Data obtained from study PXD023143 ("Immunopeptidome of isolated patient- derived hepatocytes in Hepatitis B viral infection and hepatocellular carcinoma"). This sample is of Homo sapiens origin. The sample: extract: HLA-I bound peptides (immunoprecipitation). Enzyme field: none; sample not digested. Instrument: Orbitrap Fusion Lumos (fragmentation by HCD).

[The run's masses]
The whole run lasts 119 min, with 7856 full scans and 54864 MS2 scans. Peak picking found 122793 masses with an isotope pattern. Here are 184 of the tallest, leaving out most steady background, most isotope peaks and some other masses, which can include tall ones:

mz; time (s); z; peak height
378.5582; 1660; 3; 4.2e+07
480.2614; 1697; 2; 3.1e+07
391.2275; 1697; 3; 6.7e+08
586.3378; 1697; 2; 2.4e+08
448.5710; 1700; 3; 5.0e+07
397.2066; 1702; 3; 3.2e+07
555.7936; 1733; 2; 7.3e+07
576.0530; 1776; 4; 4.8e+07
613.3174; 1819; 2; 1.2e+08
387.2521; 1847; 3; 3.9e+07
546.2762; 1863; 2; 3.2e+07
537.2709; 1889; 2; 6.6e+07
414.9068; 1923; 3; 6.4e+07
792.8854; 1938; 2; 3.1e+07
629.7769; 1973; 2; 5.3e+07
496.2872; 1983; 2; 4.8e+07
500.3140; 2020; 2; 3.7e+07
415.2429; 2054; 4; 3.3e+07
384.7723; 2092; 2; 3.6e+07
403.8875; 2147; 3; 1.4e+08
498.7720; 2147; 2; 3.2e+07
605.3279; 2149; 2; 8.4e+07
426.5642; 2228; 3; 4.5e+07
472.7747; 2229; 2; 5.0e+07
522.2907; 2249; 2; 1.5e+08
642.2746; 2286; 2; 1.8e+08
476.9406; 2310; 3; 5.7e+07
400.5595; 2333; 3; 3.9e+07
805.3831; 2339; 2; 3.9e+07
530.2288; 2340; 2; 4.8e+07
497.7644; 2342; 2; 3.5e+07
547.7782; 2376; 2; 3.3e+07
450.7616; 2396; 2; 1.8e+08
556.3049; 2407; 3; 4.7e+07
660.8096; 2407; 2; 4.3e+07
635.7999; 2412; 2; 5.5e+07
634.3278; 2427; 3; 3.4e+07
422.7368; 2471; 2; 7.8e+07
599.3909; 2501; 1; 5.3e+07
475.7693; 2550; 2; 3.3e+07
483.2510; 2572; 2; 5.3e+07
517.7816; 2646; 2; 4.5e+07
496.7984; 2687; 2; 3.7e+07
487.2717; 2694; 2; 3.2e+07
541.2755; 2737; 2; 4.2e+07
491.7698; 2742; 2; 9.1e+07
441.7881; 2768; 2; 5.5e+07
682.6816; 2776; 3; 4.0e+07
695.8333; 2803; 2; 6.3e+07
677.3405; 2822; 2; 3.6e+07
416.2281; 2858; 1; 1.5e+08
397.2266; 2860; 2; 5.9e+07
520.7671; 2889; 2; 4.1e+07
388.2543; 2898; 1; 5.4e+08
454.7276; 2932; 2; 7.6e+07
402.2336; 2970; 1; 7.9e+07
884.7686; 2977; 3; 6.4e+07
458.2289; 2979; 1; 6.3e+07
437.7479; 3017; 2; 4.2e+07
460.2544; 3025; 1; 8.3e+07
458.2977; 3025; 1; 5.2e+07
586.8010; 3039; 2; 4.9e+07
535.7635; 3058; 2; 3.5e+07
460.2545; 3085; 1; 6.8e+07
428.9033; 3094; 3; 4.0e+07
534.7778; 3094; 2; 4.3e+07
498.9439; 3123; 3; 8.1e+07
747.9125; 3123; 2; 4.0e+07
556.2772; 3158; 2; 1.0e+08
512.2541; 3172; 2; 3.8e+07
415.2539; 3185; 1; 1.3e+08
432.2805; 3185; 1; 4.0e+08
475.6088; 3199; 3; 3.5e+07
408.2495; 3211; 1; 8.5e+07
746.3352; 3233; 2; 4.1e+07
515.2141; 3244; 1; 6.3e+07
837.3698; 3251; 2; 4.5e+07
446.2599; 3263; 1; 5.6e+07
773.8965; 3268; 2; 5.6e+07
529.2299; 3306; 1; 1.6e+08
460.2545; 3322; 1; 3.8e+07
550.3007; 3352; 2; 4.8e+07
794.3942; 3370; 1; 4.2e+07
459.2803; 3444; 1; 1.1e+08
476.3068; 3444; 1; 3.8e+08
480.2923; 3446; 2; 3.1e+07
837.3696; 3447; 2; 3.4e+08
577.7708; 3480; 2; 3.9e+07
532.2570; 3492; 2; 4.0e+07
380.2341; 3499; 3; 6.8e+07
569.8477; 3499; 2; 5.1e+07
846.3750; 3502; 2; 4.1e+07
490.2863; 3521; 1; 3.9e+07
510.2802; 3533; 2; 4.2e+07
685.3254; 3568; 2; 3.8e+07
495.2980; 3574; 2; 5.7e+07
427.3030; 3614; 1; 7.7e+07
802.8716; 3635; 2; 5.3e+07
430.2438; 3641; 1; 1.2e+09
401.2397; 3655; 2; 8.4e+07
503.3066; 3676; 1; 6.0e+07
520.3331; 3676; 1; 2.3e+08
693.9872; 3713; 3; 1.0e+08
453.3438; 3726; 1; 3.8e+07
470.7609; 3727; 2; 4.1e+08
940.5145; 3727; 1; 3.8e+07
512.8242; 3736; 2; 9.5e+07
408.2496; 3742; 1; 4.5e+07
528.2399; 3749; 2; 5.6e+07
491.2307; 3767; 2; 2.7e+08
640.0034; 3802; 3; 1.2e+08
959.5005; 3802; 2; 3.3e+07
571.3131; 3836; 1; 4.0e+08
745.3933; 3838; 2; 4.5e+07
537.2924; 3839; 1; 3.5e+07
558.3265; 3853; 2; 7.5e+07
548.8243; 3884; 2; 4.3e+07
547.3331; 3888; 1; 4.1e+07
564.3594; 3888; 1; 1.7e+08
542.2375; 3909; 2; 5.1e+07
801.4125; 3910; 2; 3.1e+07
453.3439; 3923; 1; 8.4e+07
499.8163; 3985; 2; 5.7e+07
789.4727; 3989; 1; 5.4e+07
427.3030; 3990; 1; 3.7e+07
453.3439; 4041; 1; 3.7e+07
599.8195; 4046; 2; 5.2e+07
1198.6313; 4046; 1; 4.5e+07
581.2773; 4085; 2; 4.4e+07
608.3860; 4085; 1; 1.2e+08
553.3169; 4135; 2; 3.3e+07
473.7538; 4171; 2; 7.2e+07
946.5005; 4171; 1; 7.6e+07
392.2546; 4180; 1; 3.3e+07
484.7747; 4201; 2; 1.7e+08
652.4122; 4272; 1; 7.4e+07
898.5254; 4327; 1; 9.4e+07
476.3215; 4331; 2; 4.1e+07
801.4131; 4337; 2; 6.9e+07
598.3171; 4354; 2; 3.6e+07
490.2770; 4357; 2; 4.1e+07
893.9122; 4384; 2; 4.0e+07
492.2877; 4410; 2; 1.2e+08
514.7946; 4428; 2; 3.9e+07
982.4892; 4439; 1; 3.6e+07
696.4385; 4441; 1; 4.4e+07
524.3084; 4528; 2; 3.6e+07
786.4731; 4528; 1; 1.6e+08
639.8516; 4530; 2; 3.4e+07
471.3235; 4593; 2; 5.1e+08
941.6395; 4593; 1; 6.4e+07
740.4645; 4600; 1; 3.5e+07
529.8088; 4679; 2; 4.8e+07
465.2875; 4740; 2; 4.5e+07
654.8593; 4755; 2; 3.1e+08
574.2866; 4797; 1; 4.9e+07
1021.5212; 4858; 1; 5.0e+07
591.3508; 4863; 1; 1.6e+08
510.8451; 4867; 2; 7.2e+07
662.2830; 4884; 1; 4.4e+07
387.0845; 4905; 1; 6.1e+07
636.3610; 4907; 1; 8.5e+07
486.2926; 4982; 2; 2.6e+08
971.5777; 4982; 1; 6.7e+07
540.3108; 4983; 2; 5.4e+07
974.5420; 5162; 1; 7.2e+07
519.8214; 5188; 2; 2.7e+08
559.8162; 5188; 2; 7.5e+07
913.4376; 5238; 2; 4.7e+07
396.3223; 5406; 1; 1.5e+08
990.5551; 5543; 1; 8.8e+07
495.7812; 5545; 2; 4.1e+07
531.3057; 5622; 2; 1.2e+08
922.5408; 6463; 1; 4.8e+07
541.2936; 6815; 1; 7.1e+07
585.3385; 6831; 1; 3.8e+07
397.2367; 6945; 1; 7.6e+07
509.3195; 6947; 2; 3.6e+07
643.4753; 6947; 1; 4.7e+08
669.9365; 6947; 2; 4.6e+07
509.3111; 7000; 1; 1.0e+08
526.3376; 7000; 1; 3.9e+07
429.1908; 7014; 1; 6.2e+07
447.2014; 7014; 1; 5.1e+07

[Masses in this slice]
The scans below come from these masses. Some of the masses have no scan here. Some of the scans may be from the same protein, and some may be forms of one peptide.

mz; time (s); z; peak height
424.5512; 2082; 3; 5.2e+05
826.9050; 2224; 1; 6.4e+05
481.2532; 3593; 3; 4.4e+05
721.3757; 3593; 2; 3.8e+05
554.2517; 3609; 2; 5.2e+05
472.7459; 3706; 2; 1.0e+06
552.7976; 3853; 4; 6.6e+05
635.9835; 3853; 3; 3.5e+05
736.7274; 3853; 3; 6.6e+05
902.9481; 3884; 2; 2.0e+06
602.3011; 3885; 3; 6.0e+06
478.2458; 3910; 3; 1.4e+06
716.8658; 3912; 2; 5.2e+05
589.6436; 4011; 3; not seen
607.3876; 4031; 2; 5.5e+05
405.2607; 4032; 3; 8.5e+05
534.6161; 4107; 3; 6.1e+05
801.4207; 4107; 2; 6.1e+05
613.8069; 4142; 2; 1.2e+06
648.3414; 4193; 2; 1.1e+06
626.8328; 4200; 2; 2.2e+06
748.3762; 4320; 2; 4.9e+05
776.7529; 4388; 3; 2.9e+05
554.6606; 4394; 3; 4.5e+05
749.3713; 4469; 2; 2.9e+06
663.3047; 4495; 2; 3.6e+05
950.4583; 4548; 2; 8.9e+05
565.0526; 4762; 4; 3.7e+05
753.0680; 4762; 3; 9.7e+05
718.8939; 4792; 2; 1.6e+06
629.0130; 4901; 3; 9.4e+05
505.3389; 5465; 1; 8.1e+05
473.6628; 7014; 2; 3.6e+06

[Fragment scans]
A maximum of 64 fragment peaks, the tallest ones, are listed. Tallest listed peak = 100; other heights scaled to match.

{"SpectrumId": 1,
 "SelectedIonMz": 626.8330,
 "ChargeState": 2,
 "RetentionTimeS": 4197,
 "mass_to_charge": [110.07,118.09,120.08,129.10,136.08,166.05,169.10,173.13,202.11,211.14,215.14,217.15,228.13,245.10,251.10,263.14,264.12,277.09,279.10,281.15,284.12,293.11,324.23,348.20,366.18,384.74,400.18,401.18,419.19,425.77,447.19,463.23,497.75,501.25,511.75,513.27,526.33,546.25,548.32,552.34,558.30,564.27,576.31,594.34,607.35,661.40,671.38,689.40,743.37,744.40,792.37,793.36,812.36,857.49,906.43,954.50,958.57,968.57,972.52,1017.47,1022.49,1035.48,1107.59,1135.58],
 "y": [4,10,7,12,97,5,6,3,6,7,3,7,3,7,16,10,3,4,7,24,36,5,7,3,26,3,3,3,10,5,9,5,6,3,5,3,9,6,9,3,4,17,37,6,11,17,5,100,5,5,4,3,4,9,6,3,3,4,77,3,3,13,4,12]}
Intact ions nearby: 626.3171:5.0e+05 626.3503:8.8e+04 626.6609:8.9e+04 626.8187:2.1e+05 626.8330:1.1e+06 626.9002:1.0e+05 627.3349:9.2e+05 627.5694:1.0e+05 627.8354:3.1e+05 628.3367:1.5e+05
Possible peptides:
1. LDHPIIPADYV (0.99)
Protein: Carbamoyl-phosphate synthase [ammonia], mitochondrial (CPS1, P31327)
Fragment matches:
110.07 → H immonium
118.09 → y1
136.08 → Y immonium
169.10 → internal PA
211.14 → internal PI
251.10 → internal DY-CO
263.14 → y2-H2O
279.10 → internal DY
281.15 → y2
284.12 → internal PAD
324.23 → internal PII
348.20 → internal HPI
366.18 → b3
447.19 → internal PADY
463.23 → b4
546.25 → y5-H2O
548.32 → a5
558.30 → b5-H2O
564.27 → y5
576.31 → b5
607.35 → internal PIIPAD
661.40 → a6
671.38 → b6-H2O
689.40 → b6
857.49 → b8
954.50 → b9-H2O
972.52 → b9
1107.59 → a10
1135.58 → b10

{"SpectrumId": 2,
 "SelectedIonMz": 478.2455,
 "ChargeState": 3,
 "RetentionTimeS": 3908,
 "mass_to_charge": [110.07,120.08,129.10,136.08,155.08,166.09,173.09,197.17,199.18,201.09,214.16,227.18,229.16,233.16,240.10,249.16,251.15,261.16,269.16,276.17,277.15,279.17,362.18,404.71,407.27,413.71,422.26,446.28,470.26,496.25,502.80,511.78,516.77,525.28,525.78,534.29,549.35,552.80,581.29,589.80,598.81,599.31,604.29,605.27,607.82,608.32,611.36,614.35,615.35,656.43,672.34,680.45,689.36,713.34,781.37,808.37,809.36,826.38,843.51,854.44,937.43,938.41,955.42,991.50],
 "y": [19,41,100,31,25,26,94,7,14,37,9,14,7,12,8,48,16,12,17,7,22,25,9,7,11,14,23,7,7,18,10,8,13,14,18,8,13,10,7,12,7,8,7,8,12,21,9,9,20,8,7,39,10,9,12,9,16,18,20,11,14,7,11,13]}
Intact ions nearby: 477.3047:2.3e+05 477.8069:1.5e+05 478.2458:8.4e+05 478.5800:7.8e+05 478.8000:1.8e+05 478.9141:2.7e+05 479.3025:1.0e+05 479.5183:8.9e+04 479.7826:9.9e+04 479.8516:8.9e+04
Possible peptides:
1. AEQLHNEGFKLF (0.99)
Protein: Carbamoyl-phosphate synthase [ammonia], mitochondrial (CPS1, P31327)
Fragment matches:
110.07 → H immonium
120.08 → F immonium
166.09 → y1
173.09 → a2
201.09 → b2
261.16 → y2-H2O
269.16 → y4-NH3^2
279.17 → y2
407.27 → y3
446.28 → internal GFKL
496.25 → y8^2
552.80 → y9^2
607.82 → y10-H2O^2
608.32 → y10-NH3^2
611.36 → y5
672.34 → y11-H2O^2
854.44 → y7
991.50 → y8

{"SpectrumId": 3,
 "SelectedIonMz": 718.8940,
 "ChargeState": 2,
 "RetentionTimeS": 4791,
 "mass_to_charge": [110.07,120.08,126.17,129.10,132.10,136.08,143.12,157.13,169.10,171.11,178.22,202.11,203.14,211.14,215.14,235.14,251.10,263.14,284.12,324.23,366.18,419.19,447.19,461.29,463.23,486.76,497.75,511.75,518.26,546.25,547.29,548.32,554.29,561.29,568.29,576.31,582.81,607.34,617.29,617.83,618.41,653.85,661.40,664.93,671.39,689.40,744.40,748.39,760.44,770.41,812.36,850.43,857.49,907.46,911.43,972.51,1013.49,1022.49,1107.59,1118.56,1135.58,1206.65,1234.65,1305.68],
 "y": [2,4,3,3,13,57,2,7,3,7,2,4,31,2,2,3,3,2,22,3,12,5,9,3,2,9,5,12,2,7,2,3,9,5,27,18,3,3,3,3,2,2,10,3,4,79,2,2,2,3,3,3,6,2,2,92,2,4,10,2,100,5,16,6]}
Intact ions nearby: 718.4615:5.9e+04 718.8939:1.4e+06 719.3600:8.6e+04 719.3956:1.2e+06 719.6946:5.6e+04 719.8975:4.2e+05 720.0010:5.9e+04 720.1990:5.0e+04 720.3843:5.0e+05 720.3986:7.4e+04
Compared with scan 1, this peptide measures about 184.12 Da heavier. Recurring here: scan 1's b3, b4, b5, b6, b8, b9 and b10. Moved by the same mass: that scan's y5 to 748.39 (y7 here).
Possible peptides:
1. LDHPIIPADYVAI (0.99)
Protein: Carbamoyl-phosphate synthase [ammonia], mitochondrial (CPS1, P31327)
Fragment matches:
110.07 → H immonium
132.10 → y1
136.08 → Y immonium
143.12 → internal VA-CO
169.10 → internal PA
171.11 → internal VA
203.14 → y2
211.14 → internal PI
235.14 → internal YV-CO
263.14 → internal YV
284.12 → internal PAD
324.23 → internal PII
366.18 → b3
447.19 → internal PADY
461.29 → internal HPII
463.23 → b4
486.76 → b9^2
546.25 → internal PADYV
548.32 → a5
568.29 → b10^2
576.31 → b5
607.34 → internal PIIPAD
617.29 → internal PADYVA
617.83 → b11^2
661.40 → a6
671.39 → b6-H2O
689.40 → b6
748.39 → y7
857.49 → b8
972.51 → b9
1107.59 → a10
1135.58 → b10
1206.65 → a11
1234.65 → b11
1305.68 → b12

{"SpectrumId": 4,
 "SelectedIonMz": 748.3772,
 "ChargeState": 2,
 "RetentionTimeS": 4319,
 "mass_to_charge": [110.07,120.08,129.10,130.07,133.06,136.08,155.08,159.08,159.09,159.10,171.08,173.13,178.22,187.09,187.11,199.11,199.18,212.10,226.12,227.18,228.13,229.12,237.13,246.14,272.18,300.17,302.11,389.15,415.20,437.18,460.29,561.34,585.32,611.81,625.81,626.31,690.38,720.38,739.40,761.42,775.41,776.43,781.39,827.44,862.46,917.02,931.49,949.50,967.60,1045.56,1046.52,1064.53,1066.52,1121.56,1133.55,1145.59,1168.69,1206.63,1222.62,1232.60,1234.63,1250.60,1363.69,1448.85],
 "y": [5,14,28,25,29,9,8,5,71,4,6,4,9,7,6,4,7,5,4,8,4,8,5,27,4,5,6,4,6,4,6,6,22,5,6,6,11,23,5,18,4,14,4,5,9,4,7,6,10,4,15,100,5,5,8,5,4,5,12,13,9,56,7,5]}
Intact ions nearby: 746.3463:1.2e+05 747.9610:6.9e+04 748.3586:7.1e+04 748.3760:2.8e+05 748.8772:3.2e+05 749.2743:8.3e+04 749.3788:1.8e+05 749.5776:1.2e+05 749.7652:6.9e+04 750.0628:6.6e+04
Possible peptides:
1. KLFATEATSDWLN (0.99)
Protein: Carbamoyl-phosphate synthase [ammonia], mitochondrial (CPS1, P31327)
Fragment matches:
120.08 → F immonium
133.06 → y1
159.09 → W immonium
228.13 → y2-H2O
229.12 → y2-NH3
246.14 → y2
272.18 → internal WL-CO
300.17 → internal WL
302.11 → internal DW
389.15 → internal SDW
415.20 → y3-NH3
460.29 → b4
561.34 → b5
625.81 → b11^2
626.31 → b11^2 M+1
690.38 → b6
761.42 → b7
862.46 → b8
931.49 → b9-H2O
949.50 → b9
1046.52 → b10-H2O
1064.53 → b10
1222.62 → a11
1232.60 → b11-H2O
1250.60 → b11
1363.69 → b12

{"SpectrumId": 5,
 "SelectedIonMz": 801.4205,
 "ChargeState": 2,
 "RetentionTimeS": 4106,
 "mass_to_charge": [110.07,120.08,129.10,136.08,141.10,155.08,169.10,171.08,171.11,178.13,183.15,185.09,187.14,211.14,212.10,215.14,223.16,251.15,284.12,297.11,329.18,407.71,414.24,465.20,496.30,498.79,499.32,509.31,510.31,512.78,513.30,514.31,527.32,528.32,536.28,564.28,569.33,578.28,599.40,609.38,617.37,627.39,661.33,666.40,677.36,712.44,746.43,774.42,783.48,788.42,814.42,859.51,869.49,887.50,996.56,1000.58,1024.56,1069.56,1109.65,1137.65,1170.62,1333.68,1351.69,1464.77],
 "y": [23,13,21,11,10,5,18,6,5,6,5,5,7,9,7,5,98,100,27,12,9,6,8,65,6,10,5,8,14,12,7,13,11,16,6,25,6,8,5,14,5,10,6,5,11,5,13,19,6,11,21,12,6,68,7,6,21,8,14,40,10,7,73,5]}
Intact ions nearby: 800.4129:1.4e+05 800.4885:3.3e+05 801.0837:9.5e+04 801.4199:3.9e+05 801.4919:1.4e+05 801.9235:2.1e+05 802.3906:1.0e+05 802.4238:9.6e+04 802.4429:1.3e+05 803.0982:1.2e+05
Possible peptides:
1. HLPTLDHPIIPADY (0.98)
Protein: Carbamoyl-phosphate synthase [ammonia], mitochondrial (CPS1, P31327)
Fragment matches:
110.07 → H immonium
136.08 → Y immonium
141.10 → internal PA-CO
169.10 → internal PA
183.15 → internal LP-CO
187.14 → internal TL-CO
211.14 → internal LP
215.14 → internal TL
223.16 → a2
251.15 → b2
284.12 → internal PAD
297.11 → y2
407.71 → b7^2
465.20 → y4
512.78 → b9^2
564.28 → internal PTLDH
569.33 → b10^2
578.28 → y5
661.33 → internal PTLDHP
677.36 → b6
788.42 → y7
814.42 → b7
996.56 → a9
1024.56 → b9
1109.65 → a10
1137.65 → b10
1333.68 → y12-H2O
1351.69 → y12
1464.77 → y13

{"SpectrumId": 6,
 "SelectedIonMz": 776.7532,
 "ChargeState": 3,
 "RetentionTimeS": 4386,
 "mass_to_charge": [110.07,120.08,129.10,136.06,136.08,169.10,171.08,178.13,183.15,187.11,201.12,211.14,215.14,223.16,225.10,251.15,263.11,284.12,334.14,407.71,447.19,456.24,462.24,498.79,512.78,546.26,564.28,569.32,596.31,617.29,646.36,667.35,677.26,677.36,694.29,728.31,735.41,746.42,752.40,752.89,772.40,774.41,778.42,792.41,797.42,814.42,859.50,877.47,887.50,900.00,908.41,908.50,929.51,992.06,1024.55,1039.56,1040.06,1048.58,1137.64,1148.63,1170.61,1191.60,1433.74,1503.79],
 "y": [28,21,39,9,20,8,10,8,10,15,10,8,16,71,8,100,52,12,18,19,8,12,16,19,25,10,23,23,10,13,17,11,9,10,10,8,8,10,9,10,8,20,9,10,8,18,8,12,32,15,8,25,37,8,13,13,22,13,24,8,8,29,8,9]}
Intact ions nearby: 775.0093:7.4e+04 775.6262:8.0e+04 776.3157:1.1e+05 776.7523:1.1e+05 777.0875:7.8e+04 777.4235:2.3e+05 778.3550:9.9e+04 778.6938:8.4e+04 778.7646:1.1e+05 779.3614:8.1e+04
Compared with scan 5, the neutral mass is about 726.41 Da heavier. The peaks in common include scan 5's b2, b6, b7, b7^2, b9, b9^2, b10 and b10^2. Shifted by that mass: that scan's y4 to 1191.60 (y11 here).
Possible peptides:
1. HLPTLDHPIIPADYVAIKAPM(ox) (0.98)
Protein: Carbamoyl-phosphate synthase [ammonia], mitochondrial (CPS1, P31327)
Fragment matches:
110.07 → H immonium
136.08 → Y immonium
169.10 → internal PA
183.15 → internal LP-CO
211.14 → internal LP
215.14 → internal TL
223.16 → a2
251.15 → b2
263.11 → y2
284.12 → internal PAD
334.14 → y3
407.71 → b7^2
447.19 → internal PADY
456.24 → b8^2
462.24 → y4
512.78 → b9^2
546.26 → internal PADYV
564.28 → internal PTLDH
569.32 → b10^2
596.31 → y11^2
617.29 → internal PADYVA
646.36 → y6
677.36 → b6
792.41 → b14^2
814.42 → b7
877.47 → b16^2
908.50 → y8
1024.55 → b9
1039.56 → y19^2
1040.06 → y19^2 M+1
1137.64 → b10
1191.60 → y11

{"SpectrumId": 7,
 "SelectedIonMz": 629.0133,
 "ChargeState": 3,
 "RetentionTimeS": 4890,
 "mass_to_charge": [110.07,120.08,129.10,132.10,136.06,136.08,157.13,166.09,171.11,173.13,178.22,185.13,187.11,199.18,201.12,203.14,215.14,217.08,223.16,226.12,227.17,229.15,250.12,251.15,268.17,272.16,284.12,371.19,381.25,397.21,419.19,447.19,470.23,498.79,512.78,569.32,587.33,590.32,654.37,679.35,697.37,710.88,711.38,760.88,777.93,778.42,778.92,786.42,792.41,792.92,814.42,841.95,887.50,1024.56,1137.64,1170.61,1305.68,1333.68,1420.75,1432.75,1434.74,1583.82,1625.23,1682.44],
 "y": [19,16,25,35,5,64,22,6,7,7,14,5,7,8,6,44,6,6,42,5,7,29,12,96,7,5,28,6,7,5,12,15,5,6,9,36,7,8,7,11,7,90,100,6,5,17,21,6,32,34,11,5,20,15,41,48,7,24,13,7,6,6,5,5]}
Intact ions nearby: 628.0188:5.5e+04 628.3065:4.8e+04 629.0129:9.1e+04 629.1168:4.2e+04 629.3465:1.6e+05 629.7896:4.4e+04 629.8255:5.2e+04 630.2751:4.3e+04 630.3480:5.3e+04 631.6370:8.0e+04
Against scan 5, the neutral mass is about 283.19 Da heavier. Recurring here: that scan's b2, b7, b9, b9^2, b10 and b10^2.
Possible peptides:
1. HLPTLDHPIIPADYVAI (0.99)
Protein: Carbamoyl-phosphate synthase [ammonia], mitochondrial (CPS1, P31327)
Fragment matches:
110.07 → H immonium
132.10 → y1
136.08 → Y immonium
171.11 → internal VA
185.13 → y2-H2O
199.18 → internal II-CO
203.14 → y2
215.14 → internal TL
223.16 → a2
227.17 → internal II
251.15 → b2
284.12 → internal PAD
397.21 → internal IPAD
447.19 → internal PADY
512.78 → b9^2
569.32 → b10^2
710.88 → b13^2
711.38 → b13^2 M+1
786.42 → a7
792.41 → b14^2
792.92 → b14^2 M+1
814.42 → b7
841.95 → b15^2
1024.56 → b9
1137.64 → b10
1305.68 → y12-H2O
1420.75 → b13
1583.82 → b14

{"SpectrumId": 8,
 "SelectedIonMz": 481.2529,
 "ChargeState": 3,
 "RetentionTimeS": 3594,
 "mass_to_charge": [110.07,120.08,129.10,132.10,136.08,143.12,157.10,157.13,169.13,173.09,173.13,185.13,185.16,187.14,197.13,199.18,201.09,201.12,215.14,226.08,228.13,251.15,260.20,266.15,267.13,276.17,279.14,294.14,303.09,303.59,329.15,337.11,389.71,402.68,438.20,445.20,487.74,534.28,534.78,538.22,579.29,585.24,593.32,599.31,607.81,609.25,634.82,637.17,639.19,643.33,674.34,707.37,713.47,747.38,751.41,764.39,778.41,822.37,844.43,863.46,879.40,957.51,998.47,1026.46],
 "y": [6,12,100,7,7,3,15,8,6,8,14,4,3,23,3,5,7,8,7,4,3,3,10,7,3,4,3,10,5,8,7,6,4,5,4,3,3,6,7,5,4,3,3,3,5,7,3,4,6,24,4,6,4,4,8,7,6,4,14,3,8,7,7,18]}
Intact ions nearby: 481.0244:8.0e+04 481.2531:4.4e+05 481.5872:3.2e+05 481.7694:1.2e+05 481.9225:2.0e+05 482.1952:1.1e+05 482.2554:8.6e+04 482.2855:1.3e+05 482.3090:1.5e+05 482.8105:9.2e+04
Possible peptides:
1. GVAEQLHNEGFKL (0.99)
Protein: Carbamoyl-phosphate synthase [ammonia], mitochondrial (CPS1, P31327)
Fragment matches:
110.07 → H immonium
120.08 → F immonium
129.10 → a2
132.10 → y1
157.10 → b2
173.09 → internal AE-CO
201.09 → internal AE
228.13 → b3
251.15 → internal LH
260.20 → y2
276.17 → internal FK
329.15 → internal AEQ
534.28 → y9-H2O^2
534.78 → y9-NH3^2
607.81 → y10^2
634.82 → y11-NH3^2
643.33 → y11^2
707.37 → y6
844.43 → y7
957.51 → y8

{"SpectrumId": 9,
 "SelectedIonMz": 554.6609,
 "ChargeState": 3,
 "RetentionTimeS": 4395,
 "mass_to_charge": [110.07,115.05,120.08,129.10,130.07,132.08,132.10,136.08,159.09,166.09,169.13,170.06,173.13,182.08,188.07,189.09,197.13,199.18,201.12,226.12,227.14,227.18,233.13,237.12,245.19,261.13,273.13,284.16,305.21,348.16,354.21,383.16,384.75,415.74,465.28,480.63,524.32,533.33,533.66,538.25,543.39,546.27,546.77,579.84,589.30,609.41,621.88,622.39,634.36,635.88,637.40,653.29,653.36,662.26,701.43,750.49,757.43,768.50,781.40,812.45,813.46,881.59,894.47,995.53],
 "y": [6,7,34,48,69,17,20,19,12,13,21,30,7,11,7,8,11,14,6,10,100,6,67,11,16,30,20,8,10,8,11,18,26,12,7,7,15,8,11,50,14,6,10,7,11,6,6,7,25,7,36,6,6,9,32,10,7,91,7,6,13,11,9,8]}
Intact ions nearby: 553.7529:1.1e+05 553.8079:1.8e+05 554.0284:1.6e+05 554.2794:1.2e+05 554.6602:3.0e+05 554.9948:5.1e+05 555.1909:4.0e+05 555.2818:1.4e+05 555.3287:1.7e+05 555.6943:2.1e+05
Possible peptides:
1. M(ox)LSTGFKIPQKGILI (0.99)
Protein: Carbamoyl-phosphate synthase [ammonia], mitochondrial (CPS1, P31327)
Fragment matches:
120.08 → F immonium
132.10 → y1
197.13 → b2-CH4SO
227.18 → y2-H2O
233.13 → a2
245.19 → y2
261.13 → b2
284.16 → b3-CH4SO
348.16 → b3
354.21 → internal PQK
384.75 → y7^2
524.32 → internal PQKGI
533.33 → p-CH4SO^3
533.66 → p-CH4SO^3 M+1
543.39 → y5
589.30 → b6-CH4SO
637.40 → internal PQKGIL
653.29 → b6
701.43 → y13^2
757.43 → b14-NH3^2
768.50 → y7
781.40 → b7
881.59 → y8
894.47 → b8

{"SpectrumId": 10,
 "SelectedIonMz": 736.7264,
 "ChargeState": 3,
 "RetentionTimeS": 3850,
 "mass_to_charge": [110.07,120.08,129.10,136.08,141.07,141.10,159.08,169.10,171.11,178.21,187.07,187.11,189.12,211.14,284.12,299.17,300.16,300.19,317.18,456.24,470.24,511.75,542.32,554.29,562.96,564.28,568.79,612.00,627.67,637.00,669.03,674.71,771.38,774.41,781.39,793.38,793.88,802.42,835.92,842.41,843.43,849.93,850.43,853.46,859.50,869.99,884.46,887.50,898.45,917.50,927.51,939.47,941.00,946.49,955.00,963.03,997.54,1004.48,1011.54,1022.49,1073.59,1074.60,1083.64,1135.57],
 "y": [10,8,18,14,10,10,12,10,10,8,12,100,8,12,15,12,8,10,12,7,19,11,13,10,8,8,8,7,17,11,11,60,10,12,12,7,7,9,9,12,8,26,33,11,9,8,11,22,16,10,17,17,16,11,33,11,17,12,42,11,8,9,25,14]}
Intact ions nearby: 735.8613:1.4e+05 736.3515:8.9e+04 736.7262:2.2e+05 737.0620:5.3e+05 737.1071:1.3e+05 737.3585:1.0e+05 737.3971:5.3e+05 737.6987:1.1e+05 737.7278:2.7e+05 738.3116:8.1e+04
Possible peptides:
1. IGENVDEKHLPTLDHPIIPA (0.90)
Protein: Carbamoyl-phosphate synthase [ammonia], mitochondrial (CPS1, P31327)
Fragment matches:
110.07 → H immonium
169.10 → y2-H2O
171.11 → b2
187.11 → y2
300.16 → b3
300.19 → y3
511.75 → b9^2
564.28 → internal PTLDH
781.39 → b14^2
849.93 → b15^2
850.43 → b15^2 M+1
898.45 → b16^2
946.49 → b17-NH3^2
955.00 → b17^2
1004.48 → b9-H2O
1011.54 → b18^2
1022.49 → b9
1073.59 → y10
1074.60 → y10 M+1
1135.57 → b10

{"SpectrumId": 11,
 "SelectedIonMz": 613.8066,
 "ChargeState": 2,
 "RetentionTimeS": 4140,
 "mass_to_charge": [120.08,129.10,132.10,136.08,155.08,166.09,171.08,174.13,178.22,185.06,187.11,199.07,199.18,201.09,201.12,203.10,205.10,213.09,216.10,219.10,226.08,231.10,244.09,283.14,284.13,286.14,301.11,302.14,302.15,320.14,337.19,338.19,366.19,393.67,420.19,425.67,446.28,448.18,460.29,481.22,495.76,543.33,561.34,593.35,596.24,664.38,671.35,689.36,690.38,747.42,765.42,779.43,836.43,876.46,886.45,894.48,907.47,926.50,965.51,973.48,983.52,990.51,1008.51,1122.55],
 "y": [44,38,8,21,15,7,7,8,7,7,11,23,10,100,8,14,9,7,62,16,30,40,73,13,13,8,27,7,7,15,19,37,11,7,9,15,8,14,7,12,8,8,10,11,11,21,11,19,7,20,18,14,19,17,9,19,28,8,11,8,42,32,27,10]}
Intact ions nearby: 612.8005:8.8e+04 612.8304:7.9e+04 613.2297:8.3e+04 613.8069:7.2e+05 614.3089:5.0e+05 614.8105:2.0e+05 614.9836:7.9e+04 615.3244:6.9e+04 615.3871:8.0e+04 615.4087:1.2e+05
Possible peptides:
1. NEGFKLFATEA (0.99)
Protein: Carbamoyl-phosphate synthase [ammonia], mitochondrial (CPS1, P31327)
Fragment matches:
120.08 → F immonium
201.09 → y2-H2O
203.10 → internal TE-CO
205.10 → internal GF
213.09 → internal TE-H2O
216.10 → a2
219.10 → y2
226.08 → b2-H2O
231.10 → internal TE
244.09 → b2
301.11 → b3
302.14 → y3-H2O
320.14 → y3
420.19 → a4
446.28 → internal GFKL
448.18 → b4
460.29 → internal KLFA
495.76 → b9-H2O^2
671.35 → b6-H2O
689.36 → b6
779.43 → y7
836.43 → b7
907.47 → b8
926.50 → y8
965.51 → y9-H2O
983.52 → y9
990.51 → b9-H2O
1008.51 → b9

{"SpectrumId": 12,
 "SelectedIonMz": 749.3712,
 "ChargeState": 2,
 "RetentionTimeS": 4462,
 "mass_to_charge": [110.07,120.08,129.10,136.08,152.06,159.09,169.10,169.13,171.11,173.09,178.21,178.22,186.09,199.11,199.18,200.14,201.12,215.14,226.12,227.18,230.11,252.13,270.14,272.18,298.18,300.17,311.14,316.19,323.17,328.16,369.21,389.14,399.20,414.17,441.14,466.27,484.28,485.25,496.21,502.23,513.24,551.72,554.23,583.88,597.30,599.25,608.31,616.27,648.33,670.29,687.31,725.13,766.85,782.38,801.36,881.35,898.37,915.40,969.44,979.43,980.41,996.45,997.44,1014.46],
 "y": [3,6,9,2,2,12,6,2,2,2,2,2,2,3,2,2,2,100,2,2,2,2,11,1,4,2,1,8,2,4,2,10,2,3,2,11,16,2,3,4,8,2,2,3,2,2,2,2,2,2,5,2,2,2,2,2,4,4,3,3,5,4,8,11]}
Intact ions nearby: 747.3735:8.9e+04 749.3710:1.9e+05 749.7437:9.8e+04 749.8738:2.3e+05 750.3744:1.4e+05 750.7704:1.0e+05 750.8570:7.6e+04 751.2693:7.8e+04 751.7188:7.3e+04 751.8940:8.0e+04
Possible peptides:
1. SDWLNANNVPATPV (0.99)
Protein: Carbamoyl-phosphate synthase [ammonia], mitochondrial (CPS1, P31327)
Fragment matches:
159.09 → W immonium
169.10 → internal PA
171.11 → internal TP-CO
173.09 → internal AT
186.09 → internal NA
199.11 → internal TP
215.14 → y2
252.13 → internal PAT-H2O
270.14 → internal PAT
272.18 → internal WL-CO
298.18 → y3-H2O
300.17 → internal WL
316.19 → y3
328.16 → internal NNV
369.21 → y4-H2O
389.14 → b3
399.20 → internal ANNV
414.17 → internal NANN
466.27 → y5-H2O
484.28 → y5
502.23 → b4
599.25 → b5-NH3
616.27 → b5
670.29 → b6-NH3
687.31 → b6
801.36 → b7
898.37 → b8-NH3
915.40 → b8
996.45 → b9-H2O
997.44 → b9-NH3
1014.46 → b9

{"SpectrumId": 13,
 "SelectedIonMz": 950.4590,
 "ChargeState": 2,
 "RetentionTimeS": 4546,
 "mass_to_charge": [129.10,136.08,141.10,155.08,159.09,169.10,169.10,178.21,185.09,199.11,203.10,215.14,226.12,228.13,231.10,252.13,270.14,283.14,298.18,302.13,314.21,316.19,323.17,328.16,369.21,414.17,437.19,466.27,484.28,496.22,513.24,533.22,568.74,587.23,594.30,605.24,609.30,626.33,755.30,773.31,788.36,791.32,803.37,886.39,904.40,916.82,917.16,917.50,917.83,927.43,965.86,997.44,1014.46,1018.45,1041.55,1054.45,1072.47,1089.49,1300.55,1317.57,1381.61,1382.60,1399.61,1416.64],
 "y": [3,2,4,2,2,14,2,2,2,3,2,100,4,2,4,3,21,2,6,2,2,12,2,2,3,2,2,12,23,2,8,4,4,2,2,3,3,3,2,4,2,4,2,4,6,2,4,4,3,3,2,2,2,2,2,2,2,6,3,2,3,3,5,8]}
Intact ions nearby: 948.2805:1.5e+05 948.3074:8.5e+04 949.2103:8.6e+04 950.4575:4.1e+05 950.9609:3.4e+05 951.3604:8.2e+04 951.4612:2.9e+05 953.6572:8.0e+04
Compared with scan 12, the neutral mass is about 402.18 Da heavier. The peaks in common include scan 12's y2, y3 and y5. Moved by the same mass: scan 12's b3 to 791.32 (b7 here), b4 to 904.40 (b8 here), b5 to 1018.45 (b9 here), b6 to 1089.49 (b10 here), b8 to 1317.57 (b12 here).
Possible peptides:
1. TEATSDWLNANNVPATPV (0.99)
Protein: Carbamoyl-phosphate synthase [ammonia], mitochondrial (CPS1, P31327)
Fragment matches:
141.10 → internal PA-CO
159.09 → W immonium
169.10 → internal PA
199.11 → internal TP
203.10 → a2
215.14 → y2
228.13 → internal LN
231.10 → b2
252.13 → internal PAT-H2O
270.14 → internal PAT
298.18 → y3-H2O
302.13 → b3
316.19 → y3
328.16 → internal NNV
369.21 → y4-H2O
414.17 → internal NANN
466.27 → y5-H2O
484.28 → y5
587.23 → b6-H2O
605.24 → b6
773.31 → b7-H2O
791.32 → b7
886.39 → b8-H2O
904.40 → b8
1018.45 → b9
1089.49 → b10
1300.55 → b12-NH3
1317.57 → b12
1399.61 → b13-NH3
1416.64 → b13

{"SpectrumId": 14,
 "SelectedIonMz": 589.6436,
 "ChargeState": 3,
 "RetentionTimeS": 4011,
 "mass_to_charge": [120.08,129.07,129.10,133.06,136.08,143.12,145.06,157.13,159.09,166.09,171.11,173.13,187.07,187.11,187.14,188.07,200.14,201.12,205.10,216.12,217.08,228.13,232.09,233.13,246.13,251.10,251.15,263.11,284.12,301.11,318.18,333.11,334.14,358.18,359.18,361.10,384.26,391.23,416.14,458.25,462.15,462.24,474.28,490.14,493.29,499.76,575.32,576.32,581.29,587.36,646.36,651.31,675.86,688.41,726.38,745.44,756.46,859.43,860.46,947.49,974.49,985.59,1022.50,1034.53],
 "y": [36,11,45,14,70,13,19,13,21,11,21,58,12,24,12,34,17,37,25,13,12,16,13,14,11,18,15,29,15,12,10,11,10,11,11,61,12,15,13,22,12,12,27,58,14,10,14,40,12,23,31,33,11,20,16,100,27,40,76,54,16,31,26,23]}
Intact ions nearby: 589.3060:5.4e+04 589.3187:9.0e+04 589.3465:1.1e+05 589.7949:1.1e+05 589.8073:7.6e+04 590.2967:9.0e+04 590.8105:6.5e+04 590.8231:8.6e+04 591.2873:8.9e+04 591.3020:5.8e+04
Compared with scan 6, this peptide measures about 561.33 Da lighter. Shared peaks include scan 6's y2, y3, y4 and y6. Moved by the same mass: that scan's b10 to 576.32 (b5 here).
Possible peptides:
1. DHPIIPADYVAIKAPM(ox) (0.99)
Protein: Carbamoyl-phosphate synthase [ammonia], mitochondrial (CPS1, P31327)
Fragment matches:
136.08 → Y immonium
263.11 → y2
284.12 → internal PAD
334.14 → y3
384.26 → internal AIKA
462.24 → y4
575.32 → y5
576.32 → b5
646.36 → y6
745.44 → y7
859.43 → b8
1022.50 → b9

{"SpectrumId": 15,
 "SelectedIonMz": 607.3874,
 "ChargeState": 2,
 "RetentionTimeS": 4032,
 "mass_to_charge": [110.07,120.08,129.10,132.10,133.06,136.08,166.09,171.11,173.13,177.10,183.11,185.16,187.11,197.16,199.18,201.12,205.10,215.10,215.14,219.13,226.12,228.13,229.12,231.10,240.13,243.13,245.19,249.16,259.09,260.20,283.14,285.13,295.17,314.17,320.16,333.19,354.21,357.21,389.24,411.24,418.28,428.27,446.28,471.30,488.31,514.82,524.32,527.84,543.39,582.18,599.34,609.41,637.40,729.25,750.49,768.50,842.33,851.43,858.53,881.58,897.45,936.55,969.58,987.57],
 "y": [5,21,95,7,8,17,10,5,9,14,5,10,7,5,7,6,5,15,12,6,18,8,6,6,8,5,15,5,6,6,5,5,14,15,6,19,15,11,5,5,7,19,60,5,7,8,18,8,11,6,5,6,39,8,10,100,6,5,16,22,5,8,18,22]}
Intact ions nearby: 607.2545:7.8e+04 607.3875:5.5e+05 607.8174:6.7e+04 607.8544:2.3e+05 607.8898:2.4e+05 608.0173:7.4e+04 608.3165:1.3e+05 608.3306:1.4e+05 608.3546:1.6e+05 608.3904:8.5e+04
Against scan 9, the neutral mass is about 448.20 Da lighter. Recurring here: scan 9's y1, y2, y5, y7 and y8. Shifted by that mass: that scan's b6 to 205.10 (b2 here), b7 to 333.19 (b3 here), b8 to 446.28 (b4 here).
Possible peptides:
1. GFKIPQKGILI (0.99)
Protein: Carbamoyl-phosphate synthase [ammonia], mitochondrial (CPS1, P31327)
Fragment matches:
120.08 → F immonium
132.10 → y1
177.10 → a2
205.10 → b2
245.19 → y2
333.19 → b3
354.21 → internal PQK
411.24 → internal PQKG
418.28 → a4
428.27 → b4-H2O
446.28 → b4
524.32 → internal PQKGI
543.39 → y5
637.40 → internal PQKGIL
768.50 → y7
881.58 → y8
969.58 → b9

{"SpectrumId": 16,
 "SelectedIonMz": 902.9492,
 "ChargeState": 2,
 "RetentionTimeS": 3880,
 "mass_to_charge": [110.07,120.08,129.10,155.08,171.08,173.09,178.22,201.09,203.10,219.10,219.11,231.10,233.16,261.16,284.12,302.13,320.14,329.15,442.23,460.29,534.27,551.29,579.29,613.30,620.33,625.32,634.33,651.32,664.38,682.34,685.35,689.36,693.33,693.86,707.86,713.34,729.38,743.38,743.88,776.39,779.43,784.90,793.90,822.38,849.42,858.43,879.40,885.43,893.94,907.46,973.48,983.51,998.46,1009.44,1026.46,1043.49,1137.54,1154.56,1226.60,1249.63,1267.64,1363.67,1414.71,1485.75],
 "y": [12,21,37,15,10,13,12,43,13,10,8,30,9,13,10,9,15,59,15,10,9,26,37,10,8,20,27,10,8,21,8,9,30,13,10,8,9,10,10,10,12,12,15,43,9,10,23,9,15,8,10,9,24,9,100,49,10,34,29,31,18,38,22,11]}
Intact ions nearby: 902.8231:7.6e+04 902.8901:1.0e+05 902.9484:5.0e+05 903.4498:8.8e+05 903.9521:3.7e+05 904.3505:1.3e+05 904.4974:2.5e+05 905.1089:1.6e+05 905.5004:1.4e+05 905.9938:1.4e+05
Relative to scan 2, the neutral mass is about 372.17 Da heavier. The peaks in common include that scan's b2. Shifted by that mass, divided by the ion's charge: that scan's y3 to 779.43 (y7 here), y5 to 983.51 (y9 here), y7 to 1226.60 (y11 here), y8 to 1363.67 (y12 here), y8^2 to 682.34 (y12^2 here).
Possible peptides:
1. AEQLHNEGFKLFATEA (0.99)
Protein: Carbamoyl-phosphate synthase [ammonia], mitochondrial (CPS1, P31327)
Fragment matches:
110.07 → H immonium
120.08 → F immonium
173.09 → a2
201.09 → b2
203.10 → internal TE-CO
219.10 → y2
219.11 → internal FA
231.10 → internal TE
233.16 → internal LF-CO
261.16 → internal LF
302.13 → y3-H2O
320.14 → y3
329.15 → b3
442.23 → b4
460.29 → internal KLFA
551.29 → a5
579.29 → b5
625.32 → b11-H2O^2
634.33 → b11^2
682.34 → y12^2
693.33 → b6
707.86 → b12^2
743.38 → b13^2
743.88 → b13^2 M+1
779.43 → y7
784.90 → b14-H2O^2
793.90 → b14^2
822.38 → b7
849.42 → b15-H2O^2
858.43 → b15^2
879.40 → b8
893.94 → p-H2O^2
983.51 → y9
998.46 → a9
1009.44 → b9-NH3
1026.46 → b9
1137.54 → b10-NH3
1154.56 → b10
1226.60 → y11
1249.63 → b11-H2O
1267.64 → b11
1363.67 → y12
1414.71 → b12
1485.75 → b13

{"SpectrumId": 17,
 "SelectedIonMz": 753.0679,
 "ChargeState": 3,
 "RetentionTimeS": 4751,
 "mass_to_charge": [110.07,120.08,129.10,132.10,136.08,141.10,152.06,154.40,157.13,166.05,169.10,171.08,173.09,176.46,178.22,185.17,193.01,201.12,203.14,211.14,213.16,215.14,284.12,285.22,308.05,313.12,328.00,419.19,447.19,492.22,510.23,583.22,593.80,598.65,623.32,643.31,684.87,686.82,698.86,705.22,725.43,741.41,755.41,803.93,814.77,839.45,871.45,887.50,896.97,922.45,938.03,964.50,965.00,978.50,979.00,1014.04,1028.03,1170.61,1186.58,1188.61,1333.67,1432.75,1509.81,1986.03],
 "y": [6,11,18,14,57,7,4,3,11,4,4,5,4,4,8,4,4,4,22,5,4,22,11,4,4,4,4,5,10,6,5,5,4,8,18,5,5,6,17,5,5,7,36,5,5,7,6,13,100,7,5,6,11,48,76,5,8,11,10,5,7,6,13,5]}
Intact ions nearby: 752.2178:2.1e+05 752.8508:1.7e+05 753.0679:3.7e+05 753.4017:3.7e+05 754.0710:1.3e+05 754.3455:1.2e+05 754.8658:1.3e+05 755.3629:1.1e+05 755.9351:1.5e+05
Against scan 7, the neutral mass is about 372.16 Da heavier. The peaks in common include scan 7's y1 and y2. Shifted by that mass, divided by the ion's charge: that scan's b2 to 623.32 (b5 here), b7 to 1186.58 (b10 here), b9^2 to 698.86 (b12^2 here), b10 to 1509.81 (b13 here), b10^2 to 755.41 (b13^2 here).
Possible peptides:
1. DEKHLPTLDHPIIPADYVAI (0.99)
Protein: Carbamoyl-phosphate synthase [ammonia], mitochondrial (CPS1, P31327)
Fragment matches:
110.07 → H immonium
132.10 → y1
136.08 → Y immonium
141.10 → internal PA-CO
169.10 → internal PA
203.14 → y2
211.14 → internal LP
215.14 → internal TL
284.12 → internal PAD
447.19 → internal PADY
492.22 → b4-H2O
510.23 → b4
593.80 → b10^2
623.32 → b5
698.86 → b12^2
755.41 → b13^2
803.93 → b14^2
839.45 → b15^2
896.97 → b16^2
978.50 → b17^2
979.00 → b17^2 M+1
1028.03 → b18^2
1186.58 → b10
1509.81 → b13

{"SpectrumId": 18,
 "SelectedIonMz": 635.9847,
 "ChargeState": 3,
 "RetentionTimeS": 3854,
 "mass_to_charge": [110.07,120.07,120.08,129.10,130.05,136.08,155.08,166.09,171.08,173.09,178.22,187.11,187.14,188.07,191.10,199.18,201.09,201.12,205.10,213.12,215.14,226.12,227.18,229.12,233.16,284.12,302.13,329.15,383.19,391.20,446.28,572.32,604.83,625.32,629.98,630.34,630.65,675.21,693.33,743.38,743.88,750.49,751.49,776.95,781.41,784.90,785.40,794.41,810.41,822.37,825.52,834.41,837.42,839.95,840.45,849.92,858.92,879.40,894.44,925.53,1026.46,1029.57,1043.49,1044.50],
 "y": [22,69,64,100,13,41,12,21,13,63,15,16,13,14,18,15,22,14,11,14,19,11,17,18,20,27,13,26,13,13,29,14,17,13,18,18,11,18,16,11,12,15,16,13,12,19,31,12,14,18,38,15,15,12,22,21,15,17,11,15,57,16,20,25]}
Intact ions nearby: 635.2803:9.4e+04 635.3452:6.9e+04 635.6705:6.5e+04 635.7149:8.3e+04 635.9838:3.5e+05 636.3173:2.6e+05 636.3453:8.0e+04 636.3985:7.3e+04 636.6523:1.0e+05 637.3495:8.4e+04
Relative to scan 16, the neutral mass is about 101.05 Da heavier. The peaks in common include that scan's b2, b3, b6, b7, b8, b9 and b13^2.
Possible peptides:
1. AEQLHNEGFKLFATEAT (0.99)
Protein: Carbamoyl-phosphate synthase [ammonia], mitochondrial (CPS1, P31327)
Fragment matches:
110.07 → H immonium
120.07 → y1
120.08 → F immonium
173.09 → a2
191.10 → y2
201.09 → b2
302.13 → y3-H2O
329.15 → b3
446.28 → internal GFKL
625.32 → b11-H2O^2
629.98 → p-H2O^3
693.33 → b6
743.38 → b13^2
743.88 → b13^2 M+1
784.90 → b14-H2O^2
785.40 → b14-NH3^2
822.37 → b7
849.92 → b15-NH3^2
879.40 → b8
1026.46 → b9

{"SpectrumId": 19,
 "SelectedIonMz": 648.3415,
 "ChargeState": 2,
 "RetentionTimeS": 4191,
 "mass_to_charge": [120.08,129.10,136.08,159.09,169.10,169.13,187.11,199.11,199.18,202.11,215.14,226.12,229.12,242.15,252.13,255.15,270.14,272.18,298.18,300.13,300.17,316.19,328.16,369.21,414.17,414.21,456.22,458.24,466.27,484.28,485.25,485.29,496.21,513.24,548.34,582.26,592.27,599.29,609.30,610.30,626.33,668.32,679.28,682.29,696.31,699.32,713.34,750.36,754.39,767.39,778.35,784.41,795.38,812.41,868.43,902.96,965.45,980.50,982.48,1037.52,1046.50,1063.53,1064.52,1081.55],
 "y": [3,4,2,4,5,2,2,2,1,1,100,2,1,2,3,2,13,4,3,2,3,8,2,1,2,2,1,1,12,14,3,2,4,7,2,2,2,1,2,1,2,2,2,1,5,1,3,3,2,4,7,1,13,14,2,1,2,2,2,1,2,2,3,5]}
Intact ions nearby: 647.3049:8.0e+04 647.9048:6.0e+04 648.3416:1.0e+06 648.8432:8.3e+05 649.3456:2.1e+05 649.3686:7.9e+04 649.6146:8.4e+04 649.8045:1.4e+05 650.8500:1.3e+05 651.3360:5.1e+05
Against scan 12, the neutral mass is about 202.06 Da lighter. Shared peaks include that scan's y2, y3 and y5. Moved by the same mass: that scan's b4 to 300.17 (b2 here), b5 to 414.21 (b3 here), b6 to 485.25 (b4 here), b7 to 599.29 (b5 here), b8 to 713.34 (b6 here).
Possible peptides:
1. WLNANNVPATPV (0.99)
Protein: Carbamoyl-phosphate synthase [ammonia], mitochondrial (CPS1, P31327)
Fragment matches:
159.09 → W immonium
169.10 → internal PA
199.11 → internal TP
215.14 → y2
252.13 → internal PAT-H2O
270.14 → internal PAT
272.18 → a2
298.18 → y3-H2O
300.13 → internal NAN
300.17 → b2
316.19 → y3
328.16 → internal NNV
369.21 → y4-H2O
414.17 → internal NANN
414.21 → b3
466.27 → y5-H2O
484.28 → y5
485.25 → b4
582.26 → b5-NH3
599.29 → b5
696.31 → b6-NH3
713.34 → b6
784.41 → a7
795.38 → b7-NH3
812.41 → b7
980.50 → b9
1063.53 → b10-H2O
1064.52 → b10-NH3
1081.55 → b10

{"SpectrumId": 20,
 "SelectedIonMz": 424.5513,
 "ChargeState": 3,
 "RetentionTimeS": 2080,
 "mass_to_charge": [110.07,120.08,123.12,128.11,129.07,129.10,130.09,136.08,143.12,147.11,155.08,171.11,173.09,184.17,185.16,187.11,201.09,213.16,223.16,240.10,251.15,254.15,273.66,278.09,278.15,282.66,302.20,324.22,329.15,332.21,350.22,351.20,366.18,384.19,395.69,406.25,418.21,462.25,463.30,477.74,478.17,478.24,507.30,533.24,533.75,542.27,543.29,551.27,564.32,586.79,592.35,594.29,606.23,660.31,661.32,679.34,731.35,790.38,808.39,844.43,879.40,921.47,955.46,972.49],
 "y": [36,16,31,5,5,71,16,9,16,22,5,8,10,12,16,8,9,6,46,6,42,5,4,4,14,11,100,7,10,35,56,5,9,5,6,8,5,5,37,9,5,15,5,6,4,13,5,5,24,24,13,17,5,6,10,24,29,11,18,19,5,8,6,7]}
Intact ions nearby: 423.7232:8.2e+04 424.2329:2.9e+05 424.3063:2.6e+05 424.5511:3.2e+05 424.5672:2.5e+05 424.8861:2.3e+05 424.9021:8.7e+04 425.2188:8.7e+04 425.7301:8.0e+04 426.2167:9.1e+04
Possible peptides:
1. VAEQLHNEGFK (0.99)
Protein: Carbamoyl-phosphate synthase [ammonia], mitochondrial (CPS1, P31327)
Fragment matches:
110.07 → H immonium
120.08 → F immonium
129.10 → y1-H2O
130.09 → y1-NH3
143.12 → a2
147.11 → y1
171.11 → b2
329.15 → internal AEQ
351.20 → y3
366.18 → y6^2
477.74 → y8-H2O^2
478.24 → y8-NH3^2
542.27 → y9-H2O^2
551.27 → y9^2
586.79 → y10^2
594.29 → y5
731.35 → y6
844.43 → y7
955.46 → y8-NH3
972.49 → y8
Further peaks fit a co-eluting peptide: HIVLEDGTKMK/3 at m/z 424.23, with b2 251.15, y2 278.15, b3 350.22, y3 406.25, b4 463.30, y4 507.30, y5 564.32, b5 592.35, y6 679.34, y7 808.39, y8 921.47

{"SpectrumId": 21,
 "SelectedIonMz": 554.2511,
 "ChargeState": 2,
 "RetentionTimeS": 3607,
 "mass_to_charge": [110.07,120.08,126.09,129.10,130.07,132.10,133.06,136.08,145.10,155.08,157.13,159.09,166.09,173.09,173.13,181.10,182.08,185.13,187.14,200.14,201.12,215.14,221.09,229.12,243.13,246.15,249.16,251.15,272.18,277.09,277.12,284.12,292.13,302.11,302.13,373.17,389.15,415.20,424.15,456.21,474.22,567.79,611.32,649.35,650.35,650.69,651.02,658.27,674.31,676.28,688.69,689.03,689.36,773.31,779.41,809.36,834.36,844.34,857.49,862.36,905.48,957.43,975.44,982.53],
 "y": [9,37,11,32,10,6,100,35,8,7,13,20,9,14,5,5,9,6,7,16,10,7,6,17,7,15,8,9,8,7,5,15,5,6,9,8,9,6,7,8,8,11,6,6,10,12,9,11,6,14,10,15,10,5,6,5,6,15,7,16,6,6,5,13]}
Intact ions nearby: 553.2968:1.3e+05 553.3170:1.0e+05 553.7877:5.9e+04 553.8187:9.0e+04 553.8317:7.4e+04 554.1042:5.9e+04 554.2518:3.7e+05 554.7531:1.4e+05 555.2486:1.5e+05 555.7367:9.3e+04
Relative to scan 4, the neutral mass is about 388.25 Da lighter. Shared peaks include scan 4's y1 and y2. Shifted by that mass: scan 4's b5 to 173.09 (b2 here), b6 to 302.13 (b3 here), b7 to 373.17 (b4 here), b8 to 474.22 (b5 here), b10 to 676.28 (b7 here).
Possible peptides:
1. ATEATSDWLN (0.99)
Protein: Carbamoyl-phosphate synthase [ammonia], mitochondrial (CPS1, P31327)
Fragment matches:
133.06 → y1
145.10 → a2
155.08 → b2-H2O
159.09 → W immonium
173.09 → b2
229.12 → y2-NH3
246.15 → y2
284.12 → b3-H2O
302.11 → internal DW
302.13 → b3
373.17 → b4
389.15 → internal SDW
415.20 → y3-NH3
456.21 → b5-H2O
474.22 → b5
658.27 → b7-H2O
676.28 → b7
834.36 → a8
844.34 → b8-H2O
862.36 → b8
957.43 → b9-H2O
975.44 → b9

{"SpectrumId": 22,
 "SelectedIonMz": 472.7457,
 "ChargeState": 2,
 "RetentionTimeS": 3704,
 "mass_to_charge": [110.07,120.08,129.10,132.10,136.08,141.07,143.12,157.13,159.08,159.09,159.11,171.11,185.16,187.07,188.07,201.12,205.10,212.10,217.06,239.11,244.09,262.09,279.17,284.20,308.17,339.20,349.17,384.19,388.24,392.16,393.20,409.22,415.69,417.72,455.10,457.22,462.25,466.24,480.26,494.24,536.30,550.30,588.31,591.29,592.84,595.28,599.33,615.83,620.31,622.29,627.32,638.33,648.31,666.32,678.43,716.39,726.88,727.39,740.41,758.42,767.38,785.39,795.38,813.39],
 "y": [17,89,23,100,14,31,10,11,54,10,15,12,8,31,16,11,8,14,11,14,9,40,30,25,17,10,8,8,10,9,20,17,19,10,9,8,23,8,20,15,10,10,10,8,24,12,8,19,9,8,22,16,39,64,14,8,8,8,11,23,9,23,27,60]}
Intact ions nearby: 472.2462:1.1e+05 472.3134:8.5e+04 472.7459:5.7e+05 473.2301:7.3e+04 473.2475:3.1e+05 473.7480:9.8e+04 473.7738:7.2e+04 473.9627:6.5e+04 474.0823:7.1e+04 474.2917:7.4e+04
Possible peptides:
1. GEGIHTAFL (0.99)
Protein: Carbamoyl-phosphate synthase [ammonia], mitochondrial (CPS1, P31327)
Fragment matches:
110.07 → H immonium
120.08 → F immonium
132.10 → y1
143.12 → internal GI-CO
159.08 → a2
171.11 → internal GI
187.07 → b2
239.11 → internal HT
244.09 → b3
279.17 → y2
308.17 → internal GIH
409.22 → internal GIHT
457.22 → internal HTAF
466.24 → a5
494.24 → b5
588.31 → y5
595.28 → b6
638.33 → a7
648.31 → b7-H2O
666.32 → b7
740.41 → y7-H2O
758.42 → y7
785.39 → a8
795.38 → b8-H2O
813.39 → b8

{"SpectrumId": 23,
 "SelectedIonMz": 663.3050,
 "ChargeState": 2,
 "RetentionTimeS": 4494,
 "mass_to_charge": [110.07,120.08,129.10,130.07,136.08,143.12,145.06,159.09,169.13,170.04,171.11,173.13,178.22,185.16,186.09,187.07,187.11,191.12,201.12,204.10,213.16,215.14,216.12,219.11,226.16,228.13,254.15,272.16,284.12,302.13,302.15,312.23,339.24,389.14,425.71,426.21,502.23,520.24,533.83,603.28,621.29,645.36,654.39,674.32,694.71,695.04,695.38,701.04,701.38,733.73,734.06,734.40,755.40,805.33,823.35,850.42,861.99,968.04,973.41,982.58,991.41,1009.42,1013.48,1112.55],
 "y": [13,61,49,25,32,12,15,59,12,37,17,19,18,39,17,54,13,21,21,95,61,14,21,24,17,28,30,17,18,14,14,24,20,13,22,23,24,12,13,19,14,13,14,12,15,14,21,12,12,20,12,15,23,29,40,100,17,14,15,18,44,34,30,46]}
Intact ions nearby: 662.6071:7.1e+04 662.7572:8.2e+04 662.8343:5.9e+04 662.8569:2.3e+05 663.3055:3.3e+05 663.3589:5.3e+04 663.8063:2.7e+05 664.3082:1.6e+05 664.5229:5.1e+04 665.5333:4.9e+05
Possible peptides:
1. FATEATSDWLNA (0.99)
Protein: Carbamoyl-phosphate synthase [ammonia], mitochondrial (CPS1, P31327)
Fragment matches:
120.08 → F immonium
159.09 → W immonium
186.09 → y2-H2O
187.07 → y2-NH3
191.12 → a2
204.10 → y2
219.11 → b2
284.12 → internal ATE-H2O
302.13 → internal ATE
302.15 → b3-H2O
389.14 → internal SDW
502.23 → b5-H2O
520.24 → b5
603.28 → b6-H2O
621.29 → b6
805.33 → b8-H2O
823.35 → b8
991.41 → b9-H2O
1009.42 → b9

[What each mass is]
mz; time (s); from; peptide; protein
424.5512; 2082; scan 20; VAEQLHNEGFK; CPS1
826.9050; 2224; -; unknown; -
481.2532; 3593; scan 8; GVAEQLHNEGFKL; CPS1
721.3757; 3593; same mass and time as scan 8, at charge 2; GVAEQLHNEGFKL; CPS1
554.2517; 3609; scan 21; ATEATSDWLN; CPS1
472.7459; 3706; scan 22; GEGIHTAFL; CPS1
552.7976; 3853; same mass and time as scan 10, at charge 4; IGENVDEKHLPTLDHPIIPA; CPS1
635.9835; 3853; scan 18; AEQLHNEGFKLFATEAT; CPS1
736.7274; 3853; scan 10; IGENVDEKHLPTLDHPIIPA; CPS1
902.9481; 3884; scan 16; AEQLHNEGFKLFATEA; CPS1
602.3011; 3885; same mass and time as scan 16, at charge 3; AEQLHNEGFKLFATEA; CPS1
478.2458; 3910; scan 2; AEQLHNEGFKLF; CPS1
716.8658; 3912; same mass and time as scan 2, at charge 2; AEQLHNEGFKLF; CPS1
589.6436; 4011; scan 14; DHPIIPADYVAIKAPM(ox); CPS1
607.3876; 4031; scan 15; GFKIPQKGILI; CPS1
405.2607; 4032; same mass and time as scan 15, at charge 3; GFKIPQKGILI; CPS1
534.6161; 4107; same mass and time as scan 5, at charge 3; HLPTLDHPIIPADY; CPS1
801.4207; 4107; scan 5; HLPTLDHPIIPADY; CPS1
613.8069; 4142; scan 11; NEGFKLFATEA; CPS1
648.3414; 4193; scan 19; WLNANNVPATPV; CPS1
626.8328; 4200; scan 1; LDHPIIPADYV; CPS1
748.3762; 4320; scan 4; KLFATEATSDWLN; CPS1
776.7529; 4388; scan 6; HLPTLDHPIIPADYVAIKAPM(ox); CPS1
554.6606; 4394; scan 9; M(ox)LSTGFKIPQKGILI; CPS1
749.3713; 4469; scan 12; SDWLNANNVPATPV; CPS1
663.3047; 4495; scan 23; FATEATSDWLNA; CPS1
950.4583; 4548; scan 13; TEATSDWLNANNVPATPV; CPS1
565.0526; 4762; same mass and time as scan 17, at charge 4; DEKHLPTLDHPIIPADYVAI; CPS1
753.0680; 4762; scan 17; DEKHLPTLDHPIIPADYVAI; CPS1
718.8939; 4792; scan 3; LDHPIIPADYVAI; CPS1
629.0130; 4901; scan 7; HLPTLDHPIIPADYVAI; CPS1
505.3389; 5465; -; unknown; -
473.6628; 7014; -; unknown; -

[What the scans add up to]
- Scans 1, 2, 3, 4, 5, 6, 7, 8, 9, 10, 11, 12, 13, 14, 15, 16, 17, 18, 19, 20, 21, 22 and 23: 23 peptides of Carbamoyl-phosphate synthase [ammonia], mitochondrial (CPS1, P31327). These scans cover residues 1284-1312, 1339-1347, 1350-1364 and 1376-1408 of its 1500 residues.